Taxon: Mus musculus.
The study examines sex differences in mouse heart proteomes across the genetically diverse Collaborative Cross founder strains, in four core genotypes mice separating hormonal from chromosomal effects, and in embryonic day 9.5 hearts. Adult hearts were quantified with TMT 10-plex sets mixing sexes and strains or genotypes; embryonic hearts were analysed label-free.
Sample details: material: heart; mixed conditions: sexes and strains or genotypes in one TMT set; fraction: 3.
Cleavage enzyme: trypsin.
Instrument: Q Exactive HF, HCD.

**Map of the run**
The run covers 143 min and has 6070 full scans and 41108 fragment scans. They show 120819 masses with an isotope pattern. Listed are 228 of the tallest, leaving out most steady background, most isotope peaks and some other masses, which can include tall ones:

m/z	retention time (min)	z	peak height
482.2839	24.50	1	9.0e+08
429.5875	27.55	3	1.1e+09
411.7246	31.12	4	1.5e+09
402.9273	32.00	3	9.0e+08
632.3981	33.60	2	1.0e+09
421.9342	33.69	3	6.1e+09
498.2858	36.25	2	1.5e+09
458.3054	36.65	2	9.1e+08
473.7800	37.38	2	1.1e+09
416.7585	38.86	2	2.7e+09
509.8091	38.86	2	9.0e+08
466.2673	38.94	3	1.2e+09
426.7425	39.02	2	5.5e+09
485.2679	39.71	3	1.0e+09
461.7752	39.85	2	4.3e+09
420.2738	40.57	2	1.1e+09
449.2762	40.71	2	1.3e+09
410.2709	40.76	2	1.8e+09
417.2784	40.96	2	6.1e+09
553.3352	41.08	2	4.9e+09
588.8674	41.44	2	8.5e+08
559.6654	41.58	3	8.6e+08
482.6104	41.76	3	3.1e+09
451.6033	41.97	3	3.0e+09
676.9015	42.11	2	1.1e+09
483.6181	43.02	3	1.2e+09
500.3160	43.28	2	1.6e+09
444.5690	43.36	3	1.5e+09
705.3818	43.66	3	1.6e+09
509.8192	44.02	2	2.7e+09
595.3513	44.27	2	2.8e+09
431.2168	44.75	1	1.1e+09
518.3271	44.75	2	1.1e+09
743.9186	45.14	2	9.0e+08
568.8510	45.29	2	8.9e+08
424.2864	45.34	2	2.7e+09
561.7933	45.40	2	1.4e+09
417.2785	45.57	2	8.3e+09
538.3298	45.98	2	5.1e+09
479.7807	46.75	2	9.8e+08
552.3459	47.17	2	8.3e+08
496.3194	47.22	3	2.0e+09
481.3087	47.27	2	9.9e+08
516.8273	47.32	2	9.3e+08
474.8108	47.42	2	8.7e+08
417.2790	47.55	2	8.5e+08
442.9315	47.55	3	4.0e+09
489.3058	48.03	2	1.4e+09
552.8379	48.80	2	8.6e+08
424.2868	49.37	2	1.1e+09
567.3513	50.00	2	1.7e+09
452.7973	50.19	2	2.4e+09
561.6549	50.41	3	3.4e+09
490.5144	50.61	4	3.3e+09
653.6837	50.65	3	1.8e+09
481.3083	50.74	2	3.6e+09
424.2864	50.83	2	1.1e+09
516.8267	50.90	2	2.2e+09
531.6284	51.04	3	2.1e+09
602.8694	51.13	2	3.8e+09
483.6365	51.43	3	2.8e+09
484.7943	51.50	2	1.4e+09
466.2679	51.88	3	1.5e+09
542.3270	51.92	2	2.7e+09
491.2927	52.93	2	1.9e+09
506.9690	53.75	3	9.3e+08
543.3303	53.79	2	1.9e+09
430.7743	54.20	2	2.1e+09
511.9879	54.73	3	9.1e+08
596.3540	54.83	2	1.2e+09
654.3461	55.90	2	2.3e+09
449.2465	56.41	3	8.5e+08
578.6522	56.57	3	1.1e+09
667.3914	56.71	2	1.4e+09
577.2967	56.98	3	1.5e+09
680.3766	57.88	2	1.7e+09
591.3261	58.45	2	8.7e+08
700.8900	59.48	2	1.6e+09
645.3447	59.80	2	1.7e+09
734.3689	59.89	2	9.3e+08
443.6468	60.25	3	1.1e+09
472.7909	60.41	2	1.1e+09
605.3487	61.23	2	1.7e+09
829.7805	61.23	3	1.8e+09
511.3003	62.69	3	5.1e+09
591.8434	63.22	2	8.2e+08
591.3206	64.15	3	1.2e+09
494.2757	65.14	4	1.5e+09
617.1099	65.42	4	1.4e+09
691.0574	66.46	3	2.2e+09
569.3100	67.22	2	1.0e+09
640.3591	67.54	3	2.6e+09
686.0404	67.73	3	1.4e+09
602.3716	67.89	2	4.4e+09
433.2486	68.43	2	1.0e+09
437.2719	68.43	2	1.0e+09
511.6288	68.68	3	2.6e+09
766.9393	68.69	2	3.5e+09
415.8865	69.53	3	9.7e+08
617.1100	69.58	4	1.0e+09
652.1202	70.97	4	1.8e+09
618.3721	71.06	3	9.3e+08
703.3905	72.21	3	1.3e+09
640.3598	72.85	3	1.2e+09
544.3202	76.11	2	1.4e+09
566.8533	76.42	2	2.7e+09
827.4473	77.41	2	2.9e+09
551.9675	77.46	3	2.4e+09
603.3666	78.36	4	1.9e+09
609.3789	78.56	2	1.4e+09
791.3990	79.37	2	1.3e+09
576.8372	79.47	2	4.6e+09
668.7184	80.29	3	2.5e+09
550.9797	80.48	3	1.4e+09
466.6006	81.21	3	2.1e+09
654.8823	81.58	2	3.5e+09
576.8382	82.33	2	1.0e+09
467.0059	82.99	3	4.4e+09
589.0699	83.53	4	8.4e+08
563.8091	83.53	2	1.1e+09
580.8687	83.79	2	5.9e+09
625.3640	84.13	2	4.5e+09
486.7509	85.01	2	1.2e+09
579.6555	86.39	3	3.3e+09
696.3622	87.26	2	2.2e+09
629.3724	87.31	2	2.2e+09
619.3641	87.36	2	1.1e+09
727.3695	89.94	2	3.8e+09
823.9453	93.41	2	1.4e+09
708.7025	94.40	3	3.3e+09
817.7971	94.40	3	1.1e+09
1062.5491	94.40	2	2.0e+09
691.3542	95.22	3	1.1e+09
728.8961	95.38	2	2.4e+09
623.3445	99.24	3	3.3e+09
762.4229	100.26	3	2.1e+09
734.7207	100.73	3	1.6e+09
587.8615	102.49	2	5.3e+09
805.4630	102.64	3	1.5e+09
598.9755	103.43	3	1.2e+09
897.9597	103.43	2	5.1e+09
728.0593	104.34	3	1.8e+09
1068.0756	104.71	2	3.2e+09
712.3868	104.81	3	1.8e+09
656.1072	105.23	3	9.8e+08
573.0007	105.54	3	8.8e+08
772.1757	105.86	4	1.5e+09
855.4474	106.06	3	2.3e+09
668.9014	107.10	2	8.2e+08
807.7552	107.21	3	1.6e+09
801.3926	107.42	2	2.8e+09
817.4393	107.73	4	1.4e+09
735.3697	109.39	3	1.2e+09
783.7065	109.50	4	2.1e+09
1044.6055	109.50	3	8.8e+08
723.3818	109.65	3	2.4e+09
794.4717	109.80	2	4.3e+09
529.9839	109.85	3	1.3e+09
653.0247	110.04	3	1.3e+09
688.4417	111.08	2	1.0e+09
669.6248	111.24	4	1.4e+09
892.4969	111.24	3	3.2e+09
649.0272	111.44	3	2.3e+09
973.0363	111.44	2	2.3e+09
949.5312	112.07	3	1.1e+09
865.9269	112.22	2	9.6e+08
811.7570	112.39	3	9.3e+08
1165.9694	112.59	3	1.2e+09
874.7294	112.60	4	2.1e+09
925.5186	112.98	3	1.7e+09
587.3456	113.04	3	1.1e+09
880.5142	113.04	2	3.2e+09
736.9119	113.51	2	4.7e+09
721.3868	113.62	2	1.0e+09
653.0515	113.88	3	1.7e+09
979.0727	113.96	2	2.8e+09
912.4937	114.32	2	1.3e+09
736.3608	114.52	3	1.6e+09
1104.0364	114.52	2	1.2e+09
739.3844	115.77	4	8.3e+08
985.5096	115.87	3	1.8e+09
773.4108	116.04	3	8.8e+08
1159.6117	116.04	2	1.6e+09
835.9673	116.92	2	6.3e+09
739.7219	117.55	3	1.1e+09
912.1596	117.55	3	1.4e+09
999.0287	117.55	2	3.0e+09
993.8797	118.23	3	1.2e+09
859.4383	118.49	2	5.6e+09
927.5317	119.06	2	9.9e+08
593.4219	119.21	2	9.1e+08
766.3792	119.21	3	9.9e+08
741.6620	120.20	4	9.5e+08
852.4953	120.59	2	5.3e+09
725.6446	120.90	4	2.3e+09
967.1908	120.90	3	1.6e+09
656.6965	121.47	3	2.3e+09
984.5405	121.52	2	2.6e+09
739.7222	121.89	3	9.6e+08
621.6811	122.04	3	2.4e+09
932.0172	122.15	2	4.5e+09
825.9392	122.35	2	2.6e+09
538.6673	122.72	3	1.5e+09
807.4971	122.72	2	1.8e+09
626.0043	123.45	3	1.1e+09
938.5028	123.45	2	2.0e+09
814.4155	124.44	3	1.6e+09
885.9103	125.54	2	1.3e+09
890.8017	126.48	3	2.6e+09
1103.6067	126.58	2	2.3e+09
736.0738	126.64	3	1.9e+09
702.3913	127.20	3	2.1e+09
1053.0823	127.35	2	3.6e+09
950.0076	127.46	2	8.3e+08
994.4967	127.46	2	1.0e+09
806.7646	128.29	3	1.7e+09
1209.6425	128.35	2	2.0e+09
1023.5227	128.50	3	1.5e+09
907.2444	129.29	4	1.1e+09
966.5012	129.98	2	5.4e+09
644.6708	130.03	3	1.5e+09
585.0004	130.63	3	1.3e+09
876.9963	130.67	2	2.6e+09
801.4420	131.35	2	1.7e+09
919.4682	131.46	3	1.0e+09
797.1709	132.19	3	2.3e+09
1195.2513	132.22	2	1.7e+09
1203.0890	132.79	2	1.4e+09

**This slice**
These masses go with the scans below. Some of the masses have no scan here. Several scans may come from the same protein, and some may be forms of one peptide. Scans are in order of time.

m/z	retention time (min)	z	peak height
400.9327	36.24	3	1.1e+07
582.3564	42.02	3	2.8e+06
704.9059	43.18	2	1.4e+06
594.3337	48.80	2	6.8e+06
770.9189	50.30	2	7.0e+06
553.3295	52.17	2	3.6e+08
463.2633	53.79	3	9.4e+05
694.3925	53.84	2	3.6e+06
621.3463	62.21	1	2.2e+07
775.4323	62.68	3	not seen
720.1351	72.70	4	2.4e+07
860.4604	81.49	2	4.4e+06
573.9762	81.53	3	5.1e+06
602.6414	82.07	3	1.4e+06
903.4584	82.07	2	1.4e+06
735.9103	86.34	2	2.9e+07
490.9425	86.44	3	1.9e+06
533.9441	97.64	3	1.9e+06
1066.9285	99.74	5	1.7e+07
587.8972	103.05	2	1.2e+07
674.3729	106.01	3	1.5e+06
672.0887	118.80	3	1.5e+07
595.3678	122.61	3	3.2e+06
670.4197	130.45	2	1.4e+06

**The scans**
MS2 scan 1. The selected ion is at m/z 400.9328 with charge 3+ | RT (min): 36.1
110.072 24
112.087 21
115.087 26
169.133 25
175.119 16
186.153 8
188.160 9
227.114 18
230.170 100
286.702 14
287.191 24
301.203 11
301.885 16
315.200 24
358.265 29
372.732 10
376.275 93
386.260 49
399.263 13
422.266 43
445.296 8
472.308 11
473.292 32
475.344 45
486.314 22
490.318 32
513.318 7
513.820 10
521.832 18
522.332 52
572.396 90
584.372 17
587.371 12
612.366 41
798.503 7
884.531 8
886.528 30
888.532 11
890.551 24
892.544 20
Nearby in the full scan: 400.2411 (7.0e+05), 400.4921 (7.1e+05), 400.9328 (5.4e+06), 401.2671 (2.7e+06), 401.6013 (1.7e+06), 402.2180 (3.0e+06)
Proposed peptides:
1) (tmt)-GVSRPVK(tmt) (prob. 0.99)
From: phosphopyruvate hydratase (Eno1, B0QZL1)
Peak assignments:
112.09 → Imm-R-NH3
230.17 → cleaved tag
286.70 → y3²⁺
287.19 → b1
315.20 → b4²⁺
358.27 → a2
376.28 → y1
386.26 → b2
399.26 → y5-H2O²⁺
445.30 → a3
473.29 → b3
475.34 → y2
572.40 → y3
612.37 → b4-NH3
798.50 → y5-NH3

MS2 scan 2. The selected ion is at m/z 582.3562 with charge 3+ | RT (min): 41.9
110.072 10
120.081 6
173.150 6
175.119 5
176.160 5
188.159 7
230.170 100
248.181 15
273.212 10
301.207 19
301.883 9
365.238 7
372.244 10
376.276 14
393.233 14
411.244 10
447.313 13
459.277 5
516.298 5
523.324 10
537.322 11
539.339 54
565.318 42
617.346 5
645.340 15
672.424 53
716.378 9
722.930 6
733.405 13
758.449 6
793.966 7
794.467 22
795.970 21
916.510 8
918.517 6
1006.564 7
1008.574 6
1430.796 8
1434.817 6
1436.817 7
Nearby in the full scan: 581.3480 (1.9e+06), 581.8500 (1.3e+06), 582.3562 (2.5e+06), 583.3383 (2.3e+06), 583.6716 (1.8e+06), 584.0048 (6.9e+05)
Proposed peptides:
1) (tmt)-AASGEAK(tmt)PQAK(tmt) (prob. 0.99)
From: Histone H1.2 (H1-2, P15864)
Peak assignments:
230.17 → cleaved tag
273.21 → a1
301.21 → b1
372.24 → b2
376.28 → y1
447.31 → y2
459.28 → b3
516.30 → b4
537.32 → b7²⁺
617.35 → a5
645.34 → b5
672.42 → y4
716.38 → b6
722.93 → y10²⁺

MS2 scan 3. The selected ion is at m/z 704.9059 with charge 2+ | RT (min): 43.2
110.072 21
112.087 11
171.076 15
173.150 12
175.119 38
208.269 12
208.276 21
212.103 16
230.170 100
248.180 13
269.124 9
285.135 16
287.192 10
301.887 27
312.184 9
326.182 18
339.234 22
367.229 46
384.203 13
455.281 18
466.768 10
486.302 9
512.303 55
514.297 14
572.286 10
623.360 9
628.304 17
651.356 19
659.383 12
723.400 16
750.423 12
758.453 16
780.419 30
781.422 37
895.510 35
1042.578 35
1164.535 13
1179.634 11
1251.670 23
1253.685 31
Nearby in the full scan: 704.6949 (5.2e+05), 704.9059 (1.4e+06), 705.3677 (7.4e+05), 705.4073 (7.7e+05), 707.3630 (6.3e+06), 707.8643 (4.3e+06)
Proposed peptides:
1) (tmt)-HFHVVTAVNR (prob. 0.99)
From: Myosin light chain kinase 3 (Mylk3, Q3UIZ8)
Peak assignments:
110.07 → Imm-H
112.09 → Imm-R-NH3
175.12 → y1
230.17 → cleaved tag
339.23 → a1
367.23 → b1
384.20 → FHV internal
466.77 → b6-H2O²⁺
486.30 → a2
514.30 → b2
623.36 → a3
651.36 → b3
659.38 → y6
750.42 → b4
758.45 → y7
895.51 → y8
1042.58 → y9

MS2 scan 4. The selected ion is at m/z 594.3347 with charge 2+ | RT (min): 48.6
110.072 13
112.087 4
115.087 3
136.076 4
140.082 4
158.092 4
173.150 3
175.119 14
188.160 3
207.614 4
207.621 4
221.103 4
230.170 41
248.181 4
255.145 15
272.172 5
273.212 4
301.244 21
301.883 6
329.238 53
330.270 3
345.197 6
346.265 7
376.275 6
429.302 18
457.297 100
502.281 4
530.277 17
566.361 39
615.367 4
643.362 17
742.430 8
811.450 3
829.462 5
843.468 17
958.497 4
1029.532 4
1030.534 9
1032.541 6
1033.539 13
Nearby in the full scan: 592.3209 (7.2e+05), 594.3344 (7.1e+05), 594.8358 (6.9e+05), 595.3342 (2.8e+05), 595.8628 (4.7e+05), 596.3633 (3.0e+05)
Proposed peptides:
1) (tmt)-DGQLVSSPR (prob. 0.99)
From: Papilin (Papln, Q9EPX2)
Peak assignments:
112.09 → Imm-R-NH3
158.09 → y1-NH3
175.12 → y1
230.17 → cleaved tag
255.15 → y2-NH3
272.17 → y2
345.20 → b1
502.28 → a3
530.28 → b3
615.37 → a4
643.36 → b4
742.43 → b5
811.45 → b6-H2O
829.46 → b6
843.47 → y8

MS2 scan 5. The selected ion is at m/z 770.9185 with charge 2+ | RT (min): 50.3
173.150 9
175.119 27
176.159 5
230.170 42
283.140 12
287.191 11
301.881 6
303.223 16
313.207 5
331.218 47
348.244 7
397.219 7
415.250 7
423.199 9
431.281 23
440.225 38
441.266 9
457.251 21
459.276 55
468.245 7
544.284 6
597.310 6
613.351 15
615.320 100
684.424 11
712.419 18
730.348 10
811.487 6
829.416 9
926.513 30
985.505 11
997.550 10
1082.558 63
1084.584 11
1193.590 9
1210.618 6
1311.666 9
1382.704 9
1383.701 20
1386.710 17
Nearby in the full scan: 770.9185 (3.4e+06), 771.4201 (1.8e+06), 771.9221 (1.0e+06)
Proposed peptides:
1) (tmt)-TQPGVVDASPGQR (prob. 0.99)
From: Papilin (Papln, Q9EPX2)
Peak assignments:
175.12 → y1
230.17 → cleaved tag
283.14 → QPG internal
303.22 → a1
331.22 → b1
431.28 → a2
440.23 → y4-NH3
441.27 → b2-H2O
457.25 → y4
459.28 → b2
468.25 → PGVVD internal
544.28 → y5
597.31 → y6-H2O
613.35 → b4
615.32 → y6
684.42 → a5
712.42 → b5
730.35 → y7
811.49 → b6
829.42 → y8
926.51 → b7
985.51 → y10
997.55 → b8
1082.56 → y11
1084.58 → b9
1193.59 → y12-NH3
1210.62 → y12

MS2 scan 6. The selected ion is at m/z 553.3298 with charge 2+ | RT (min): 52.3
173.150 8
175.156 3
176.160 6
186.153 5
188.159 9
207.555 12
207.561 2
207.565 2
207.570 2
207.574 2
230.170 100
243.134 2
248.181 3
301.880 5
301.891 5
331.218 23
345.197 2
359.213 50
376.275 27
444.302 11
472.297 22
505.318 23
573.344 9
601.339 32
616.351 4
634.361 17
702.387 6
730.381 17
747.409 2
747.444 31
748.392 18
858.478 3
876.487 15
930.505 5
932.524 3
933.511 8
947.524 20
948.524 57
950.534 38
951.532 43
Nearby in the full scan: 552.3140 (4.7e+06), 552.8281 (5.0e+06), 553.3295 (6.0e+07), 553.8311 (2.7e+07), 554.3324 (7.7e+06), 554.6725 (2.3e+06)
Proposed peptides: no confident match

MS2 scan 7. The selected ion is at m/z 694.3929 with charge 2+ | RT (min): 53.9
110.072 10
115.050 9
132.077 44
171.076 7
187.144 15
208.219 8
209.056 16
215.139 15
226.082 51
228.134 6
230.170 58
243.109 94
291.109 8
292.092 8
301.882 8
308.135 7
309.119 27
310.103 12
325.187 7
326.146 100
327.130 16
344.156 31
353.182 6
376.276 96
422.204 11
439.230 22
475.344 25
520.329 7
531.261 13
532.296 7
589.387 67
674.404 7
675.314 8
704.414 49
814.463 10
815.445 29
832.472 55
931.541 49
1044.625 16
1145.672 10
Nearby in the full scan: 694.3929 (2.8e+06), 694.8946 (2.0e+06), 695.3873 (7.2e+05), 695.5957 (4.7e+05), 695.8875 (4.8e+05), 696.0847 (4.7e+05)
Proposed peptides:
1) NQTLVQDNVK(tmt) (prob. 0.99)
From: Aquaporin-1 (Aqp1, Q02013)
Peak assignments:
187.14 → TL-CO internal
215.14 → TL internal
226.08 → b2-NH3
228.13 → VQ internal
230.17 → cleaved tag
243.11 → b2
326.15 → b3-H2O
327.13 → b3-NH3
344.16 → b3
376.28 → y1
439.23 → b4-H2O
475.34 → y2
589.39 → y3
704.41 → y4
814.46 → y5-H2O
815.45 → y5-NH3
832.47 → y5
931.54 → y6
1044.63 → y7
1145.67 → y8

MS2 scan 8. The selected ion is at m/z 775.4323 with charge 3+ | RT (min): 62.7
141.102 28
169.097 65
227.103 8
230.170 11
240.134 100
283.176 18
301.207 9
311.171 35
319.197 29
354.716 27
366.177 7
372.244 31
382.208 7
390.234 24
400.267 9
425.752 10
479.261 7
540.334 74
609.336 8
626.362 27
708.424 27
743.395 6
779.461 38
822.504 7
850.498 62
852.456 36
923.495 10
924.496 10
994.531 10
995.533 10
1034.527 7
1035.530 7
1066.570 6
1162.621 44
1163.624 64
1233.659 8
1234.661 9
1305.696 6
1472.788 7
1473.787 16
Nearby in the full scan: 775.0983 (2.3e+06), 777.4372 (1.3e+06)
Proposed peptides:
1) (tmt)-YLNGERGAISYPRGANK(tmt) (prob. 0.20)
2) (tmt)-ADAATSFLRAARSGN(deam)LDK(tmt) with an M+1 precursor (prob. 0.20)
3) something unlisted (prob. 0.60)
Peak assignments (first sequence):
230.17 → cleaved tag
609.34 → y9-NH3²⁺

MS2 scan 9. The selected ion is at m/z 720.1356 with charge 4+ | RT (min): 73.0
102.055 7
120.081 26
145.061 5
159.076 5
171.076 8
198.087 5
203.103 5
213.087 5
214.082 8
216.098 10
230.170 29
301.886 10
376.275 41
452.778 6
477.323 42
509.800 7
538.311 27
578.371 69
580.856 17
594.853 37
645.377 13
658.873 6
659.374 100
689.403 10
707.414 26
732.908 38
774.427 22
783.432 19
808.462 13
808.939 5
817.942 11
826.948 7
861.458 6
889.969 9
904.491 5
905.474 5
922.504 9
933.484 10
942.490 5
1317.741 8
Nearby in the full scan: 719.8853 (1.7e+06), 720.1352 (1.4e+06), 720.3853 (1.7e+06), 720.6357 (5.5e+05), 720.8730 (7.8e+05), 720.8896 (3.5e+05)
Proposed peptides: unassigned

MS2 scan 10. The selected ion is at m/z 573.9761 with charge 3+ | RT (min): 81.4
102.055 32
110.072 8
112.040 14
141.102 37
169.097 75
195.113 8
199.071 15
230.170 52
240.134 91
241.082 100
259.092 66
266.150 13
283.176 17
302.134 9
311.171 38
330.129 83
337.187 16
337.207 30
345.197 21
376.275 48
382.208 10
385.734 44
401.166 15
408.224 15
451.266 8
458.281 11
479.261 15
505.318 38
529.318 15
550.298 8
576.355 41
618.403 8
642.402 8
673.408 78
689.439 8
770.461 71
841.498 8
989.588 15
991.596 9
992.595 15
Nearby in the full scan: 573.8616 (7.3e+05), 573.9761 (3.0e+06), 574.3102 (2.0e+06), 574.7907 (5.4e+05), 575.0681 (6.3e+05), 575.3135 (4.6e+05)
Proposed peptides:
1) (ac)-SEAAPAAPAAAPPAEK(tmt) (prob. 0.99)
From: Histone H1.2 (H1-2, P15864)
Peak assignments:
102.06 → a1
141.10 → AP-CO internal
169.10 → AP internal
195.11 → PP internal
230.17 → cleaved tag
240.13 → AAP internal
241.08 → b2-H2O
259.09 → b2
266.15 → APP internal
302.13 → a3
311.17 → AAPA internal
330.13 → b3
337.19 → PAAP internal
337.21 → y4²⁺
376.28 → y1
385.73 → y5²⁺
401.17 → b4
408.22 → PAAPA internal
479.26 → PAAPAA internal
505.32 → y2
576.36 → y3
673.41 → y4
770.46 → y5
841.50 → y6

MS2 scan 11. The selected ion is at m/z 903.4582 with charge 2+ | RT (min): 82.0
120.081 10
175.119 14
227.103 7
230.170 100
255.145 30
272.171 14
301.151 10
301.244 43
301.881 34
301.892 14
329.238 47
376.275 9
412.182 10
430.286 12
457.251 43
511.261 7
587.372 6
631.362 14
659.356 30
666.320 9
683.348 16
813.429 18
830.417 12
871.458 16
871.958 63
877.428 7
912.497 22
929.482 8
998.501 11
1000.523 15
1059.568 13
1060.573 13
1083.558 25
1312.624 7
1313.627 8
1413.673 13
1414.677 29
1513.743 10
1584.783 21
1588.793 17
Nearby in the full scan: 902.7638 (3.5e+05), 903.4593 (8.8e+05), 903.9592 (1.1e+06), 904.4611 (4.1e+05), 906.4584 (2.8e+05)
Proposed peptides:
1) (tmt)-VTGGDM(ox)AVFPEGQPR (prob. 0.99)
From: Papilin (Papln, Q9EPX2)
Peak assignments:
120.08 → Imm-F
175.12 → y1
230.17 → cleaved tag
255.15 → y2-NH3
272.17 → y2
301.24 → a1
329.24 → b1
412.18 → PEGQ internal
430.29 → b2
457.25 → y4
631.36 → a5
659.36 → b5
666.32 → y6-NH3
683.35 → y6
813.43 → b7-CH4SO
830.42 → y7
871.46 → prec-CH4SO²⁺
877.43 → b7
912.50 → b8-CH4SO
929.48 → y8
1000.52 → y9
1059.57 → b9-CH4SO
1060.57 → b9-CH4SO+i
1083.56 → y10-CH4SO
1312.62 → y13-CH4SO
1313.63 → y13-CH4SO+i
1413.67 → y14-CH4SO

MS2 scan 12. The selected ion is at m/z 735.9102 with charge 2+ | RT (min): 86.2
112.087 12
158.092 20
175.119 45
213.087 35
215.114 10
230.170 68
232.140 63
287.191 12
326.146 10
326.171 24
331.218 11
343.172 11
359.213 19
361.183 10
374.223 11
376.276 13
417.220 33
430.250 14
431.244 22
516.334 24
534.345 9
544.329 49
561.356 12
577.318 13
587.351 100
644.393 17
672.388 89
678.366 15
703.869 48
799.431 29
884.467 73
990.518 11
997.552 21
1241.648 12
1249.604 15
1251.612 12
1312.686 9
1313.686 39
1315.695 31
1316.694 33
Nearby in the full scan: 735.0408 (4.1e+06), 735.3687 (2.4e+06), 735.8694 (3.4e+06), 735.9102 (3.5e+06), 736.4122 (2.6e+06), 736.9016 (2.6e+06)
Proposed peptides:
1) (tmt)-GSGLQPDLIEGR (prob. 0.99)
From: Ankyrin-1 (Ank1, Q02357)
Peak assignments:
112.09 → Imm-R-NH3
158.09 → y1-NH3
175.12 → y1
213.09 → PD internal
215.11 → y2-NH3
230.17 → cleaved tag
232.14 → y2
287.19 → b1
326.17 → PDL internal
343.17 → y3-H2O
361.18 → y3
374.22 → b2
431.24 → b3
516.33 → a4
544.33 → b4
587.35 → y5
644.39 → a5
672.39 → b5
799.43 → y7
884.47 → b7
997.55 → b8

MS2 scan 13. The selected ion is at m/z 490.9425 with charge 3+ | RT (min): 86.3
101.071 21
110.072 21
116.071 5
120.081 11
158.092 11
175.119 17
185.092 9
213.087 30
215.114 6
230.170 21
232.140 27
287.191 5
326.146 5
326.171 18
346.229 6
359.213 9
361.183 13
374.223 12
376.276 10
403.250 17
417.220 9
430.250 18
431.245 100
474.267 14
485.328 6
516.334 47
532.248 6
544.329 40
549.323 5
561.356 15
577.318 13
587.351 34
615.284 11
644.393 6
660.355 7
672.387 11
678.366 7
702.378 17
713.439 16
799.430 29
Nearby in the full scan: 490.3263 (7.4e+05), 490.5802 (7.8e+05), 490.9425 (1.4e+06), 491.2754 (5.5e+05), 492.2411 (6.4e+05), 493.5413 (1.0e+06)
Same neutral mass as scan 12, in a different charge state and at about the same time. The peaks in common include scan 12's b3, b4, b5, y1, y2, y3, y5 and y7.
Proposed peptides:
1) (tmt)-GSGLQPDLIEGR (prob. 0.99)
From: Ankyrin-1 (Ank1, Q02357)
Peak assignments:
101.07 → Imm-Q
158.09 → y1-NH3
175.12 → y1
185.09 → PD-CO internal
213.09 → PD internal
215.11 → y2-NH3
230.17 → cleaved tag
232.14 → y2
287.19 → b1
326.17 → PDL internal
346.23 → a2
361.18 → y3
374.22 → b2
403.25 → a3
431.25 → b3
474.27 → y4
516.33 → a4
544.33 → b4
587.35 → y5
644.39 → a5
672.39 → b5
702.38 → y6
799.43 → y7
Likely interfering peptide: (tmt)-EAFTIM(ox)DQNR (3+), giving y3 417.22, b2 430.25, y4 532.25, b3 577.32, b4 678.37

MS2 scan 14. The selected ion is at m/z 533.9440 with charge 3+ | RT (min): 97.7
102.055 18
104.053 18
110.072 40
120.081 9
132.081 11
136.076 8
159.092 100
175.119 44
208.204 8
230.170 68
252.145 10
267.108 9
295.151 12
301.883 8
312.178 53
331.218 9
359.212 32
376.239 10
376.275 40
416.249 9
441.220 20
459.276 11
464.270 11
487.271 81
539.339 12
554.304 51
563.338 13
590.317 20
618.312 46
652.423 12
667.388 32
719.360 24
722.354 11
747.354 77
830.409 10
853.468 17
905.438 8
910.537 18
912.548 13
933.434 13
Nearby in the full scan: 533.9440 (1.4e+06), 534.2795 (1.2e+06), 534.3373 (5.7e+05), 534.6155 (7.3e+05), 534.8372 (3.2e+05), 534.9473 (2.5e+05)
Proposed peptides:
1) (tmt)-EQMEWLIEHR (prob. 0.99)
From: Cullin-5 (Cul5, Q9D5V5)
Peak assignments:
102.06 → Imm-E
104.05 → Imm-M
110.07 → Imm-H
159.09 → Imm-W
175.12 → y1
230.17 → cleaved tag
267.11 → EH internal
295.15 → y2-NH3
312.18 → y2
331.22 → a1
359.21 → b1
441.22 → y3
459.28 → a2
487.27 → b2
554.30 → y4
590.32 → a3
618.31 → b3
667.39 → y5
719.36 → a4
747.35 → b4
853.47 → y6
905.44 → a5
933.43 → b5

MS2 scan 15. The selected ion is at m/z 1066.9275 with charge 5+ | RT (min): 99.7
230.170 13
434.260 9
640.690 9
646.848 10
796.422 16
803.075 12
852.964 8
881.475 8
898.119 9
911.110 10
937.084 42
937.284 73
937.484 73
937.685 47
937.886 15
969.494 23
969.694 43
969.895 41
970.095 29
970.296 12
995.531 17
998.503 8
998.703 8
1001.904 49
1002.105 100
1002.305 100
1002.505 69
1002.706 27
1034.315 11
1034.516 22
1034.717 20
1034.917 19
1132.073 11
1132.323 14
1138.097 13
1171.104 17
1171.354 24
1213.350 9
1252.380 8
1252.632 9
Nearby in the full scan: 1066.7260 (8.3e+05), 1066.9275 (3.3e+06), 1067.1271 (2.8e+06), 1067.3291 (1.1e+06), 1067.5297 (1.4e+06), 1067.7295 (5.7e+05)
Proposed peptides: none found

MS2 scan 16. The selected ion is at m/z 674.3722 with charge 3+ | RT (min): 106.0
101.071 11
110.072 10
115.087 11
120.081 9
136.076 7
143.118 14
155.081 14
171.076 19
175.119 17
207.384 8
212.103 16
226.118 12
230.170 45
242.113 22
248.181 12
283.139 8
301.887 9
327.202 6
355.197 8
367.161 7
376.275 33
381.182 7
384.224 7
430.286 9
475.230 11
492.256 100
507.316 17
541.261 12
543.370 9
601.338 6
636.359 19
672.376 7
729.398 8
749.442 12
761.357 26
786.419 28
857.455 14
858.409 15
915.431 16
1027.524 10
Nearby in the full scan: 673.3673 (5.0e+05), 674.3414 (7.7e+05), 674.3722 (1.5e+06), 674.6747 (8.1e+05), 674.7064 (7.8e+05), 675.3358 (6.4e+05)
Proposed peptides: unassigned

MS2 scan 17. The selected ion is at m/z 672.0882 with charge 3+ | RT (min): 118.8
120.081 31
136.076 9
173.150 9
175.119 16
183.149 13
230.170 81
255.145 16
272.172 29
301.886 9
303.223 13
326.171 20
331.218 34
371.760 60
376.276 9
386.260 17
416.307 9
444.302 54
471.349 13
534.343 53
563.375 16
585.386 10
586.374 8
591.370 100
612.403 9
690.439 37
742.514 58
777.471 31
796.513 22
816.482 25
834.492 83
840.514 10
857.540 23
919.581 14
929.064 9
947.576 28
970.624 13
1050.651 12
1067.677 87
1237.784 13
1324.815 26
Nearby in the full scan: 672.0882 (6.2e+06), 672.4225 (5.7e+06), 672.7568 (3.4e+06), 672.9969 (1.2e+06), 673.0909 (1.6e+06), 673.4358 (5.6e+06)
Proposed peptides:
1) (tmt)-TLFVSGLPLDIK(tmt)PR (prob. 0.99)
From: RNA-binding protein with multiple splicing (Rbpms, Q9WVB0)
Peak assignments:
120.08 → Imm-F
175.12 → y1
230.17 → cleaved tag
255.15 → y2-NH3
272.17 → y2
303.22 → a1
326.17 → PLD internal
331.22 → b1
371.76 → y4²⁺
416.31 → a2
444.30 → b2
471.35 → IK(tmt) internal
534.34 → y7²⁺
563.38 → a3
586.37 → DIK(tmt) internal
591.37 → b3
612.40 → y3-NH3
690.44 → b4
742.51 → y4
777.47 → b5
796.51 → PLDIK(tmt) internal
816.48 → b6-H2O
834.49 → b6
840.51 → y5-NH3
857.54 → y5
919.58 → a7
947.58 → b7
970.62 → y6
1050.65 → y7-NH3
1067.68 → y7
1237.78 → y9
1324.82 → y10

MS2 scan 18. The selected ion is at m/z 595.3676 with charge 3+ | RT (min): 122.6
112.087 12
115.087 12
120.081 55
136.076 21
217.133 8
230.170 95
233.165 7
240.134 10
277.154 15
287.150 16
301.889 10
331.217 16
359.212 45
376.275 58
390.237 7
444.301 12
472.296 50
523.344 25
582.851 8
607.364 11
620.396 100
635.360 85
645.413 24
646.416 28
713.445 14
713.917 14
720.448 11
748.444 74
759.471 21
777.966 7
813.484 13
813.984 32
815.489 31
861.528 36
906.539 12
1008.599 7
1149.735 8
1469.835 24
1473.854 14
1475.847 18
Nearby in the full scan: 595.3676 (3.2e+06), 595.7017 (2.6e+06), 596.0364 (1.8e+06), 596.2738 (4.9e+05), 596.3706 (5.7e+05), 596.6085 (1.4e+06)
Proposed peptides:
1) (tmt)-ELYLLFRPFK(tmt) (prob. 0.99)
From: RNA-binding protein with multiple splicing (Rbpms, Q9WVB0) (or a close relative)
Peak assignments:
112.09 → Imm-R-NH3
120.08 → Imm-F
136.08 → Imm-Y
230.17 → cleaved tag
277.15 → LY internal
331.22 → a1
359.21 → b1
376.28 → y1
390.24 → LYL internal
444.30 → a2
472.30 → b2
523.34 → y2
582.85 → b7²⁺
607.36 → a3
620.40 → y3
635.36 → b3
713.45 → y9²⁺
720.45 → a4
748.44 → b4
759.47 → y4-NH3
861.53 → b5
906.54 → y5-NH3
1008.60 → b6
1149.74 → y7

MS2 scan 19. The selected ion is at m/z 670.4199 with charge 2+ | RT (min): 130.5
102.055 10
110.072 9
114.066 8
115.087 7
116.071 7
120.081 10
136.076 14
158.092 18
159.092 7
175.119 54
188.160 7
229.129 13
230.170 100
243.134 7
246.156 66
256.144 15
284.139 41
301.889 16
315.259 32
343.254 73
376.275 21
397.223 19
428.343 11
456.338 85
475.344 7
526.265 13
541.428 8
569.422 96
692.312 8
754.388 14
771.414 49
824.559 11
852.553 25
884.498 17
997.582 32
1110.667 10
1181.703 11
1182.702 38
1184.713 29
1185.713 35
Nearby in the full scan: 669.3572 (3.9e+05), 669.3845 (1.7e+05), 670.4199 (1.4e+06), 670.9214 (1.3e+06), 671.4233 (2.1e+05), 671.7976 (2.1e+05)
Proposed peptides:
1) (tmt)-LLLPWLEAR (prob. 0.99)
From: Clathrin heavy chain 1 (Cltc, Q68FD5)
Peak assignments:
102.06 → Imm-E
158.09 → y1-NH3
159.09 → Imm-W
175.12 → y1
229.13 → y2-NH3
230.17 → cleaved tag
243.13 → LE internal
246.16 → y2
256.14 → PW-CO internal
284.14 → PW internal
315.26 → a1
343.25 → b1
397.22 → LPW internal
428.34 → a2
456.34 → b2
526.27 → PWLE internal
541.43 → a3
569.42 → b3
754.39 → y6-NH3
771.41 → y6
824.56 → a5
852.55 → b5
884.50 → y7
997.58 → y8

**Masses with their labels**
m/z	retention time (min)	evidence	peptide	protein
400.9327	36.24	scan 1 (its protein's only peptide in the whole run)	(tmt)-GVSRPVK(tmt)	Eno1 (rests on one peptide)
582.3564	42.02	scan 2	(tmt)-AASGEAK(tmt)PQAK(tmt)	H1-2
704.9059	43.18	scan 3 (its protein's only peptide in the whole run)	(tmt)-HFHVVTAVNR	Mylk3 (rests on one peptide)
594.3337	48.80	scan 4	(tmt)-DGQLVSSPR	Papln
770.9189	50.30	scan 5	(tmt)-TQPGVVDASPGQR	Papln
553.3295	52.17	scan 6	unassigned	-
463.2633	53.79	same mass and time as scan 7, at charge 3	NQTLVQDNVK(tmt)	Aqp1
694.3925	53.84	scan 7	NQTLVQDNVK(tmt)	Aqp1
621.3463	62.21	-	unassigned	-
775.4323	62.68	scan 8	(tmt)-YLNGERGAISYPRGANK(tmt) (only a guess)	-
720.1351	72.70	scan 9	unassigned	-
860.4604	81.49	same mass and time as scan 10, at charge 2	(ac)-SEAAPAAPAAAPPAEK(tmt)	H1-2
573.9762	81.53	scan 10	(ac)-SEAAPAAPAAAPPAEK(tmt)	H1-2
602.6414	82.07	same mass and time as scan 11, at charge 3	(tmt)-VTGGDM(ox)AVFPEGQPR	Papln
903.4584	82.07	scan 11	(tmt)-VTGGDM(ox)AVFPEGQPR	Papln
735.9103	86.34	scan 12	(tmt)-GSGLQPDLIEGR	Ank1
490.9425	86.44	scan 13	(tmt)-GSGLQPDLIEGR	Ank1
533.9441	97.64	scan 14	(tmt)-EQMEWLIEHR	Cul5
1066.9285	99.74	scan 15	unassigned	-
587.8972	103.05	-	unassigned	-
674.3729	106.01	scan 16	unassigned	-
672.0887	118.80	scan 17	(tmt)-TLFVSGLPLDIK(tmt)PR	Rbpms
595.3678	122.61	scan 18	(tmt)-ELYLLFRPFK(tmt)	Rbpms (or a close relative)
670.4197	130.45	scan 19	(tmt)-LLLPWLEAR	Cltc

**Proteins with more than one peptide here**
- Scans 2 and 10: 2 peptides of Histone H1.2 (H1-2, P15864). These scans cover residues 2-17 and 111-121 of its 212 residues.
- Scans 4, 5 and 11: 3 peptides of Papilin (Papln, Q9EPX2). These scans cover residues 989-1003, 1048-1060 and 1080-1088 of its 1280 residues.
- Scans 17 and 18: 2 peptides of RNA-binding protein with multiple splicing (Rbpms, Q9WVB0). These scans cover residues 25-48 of its 197 residues. 1 of the peptides could also come from a close relative.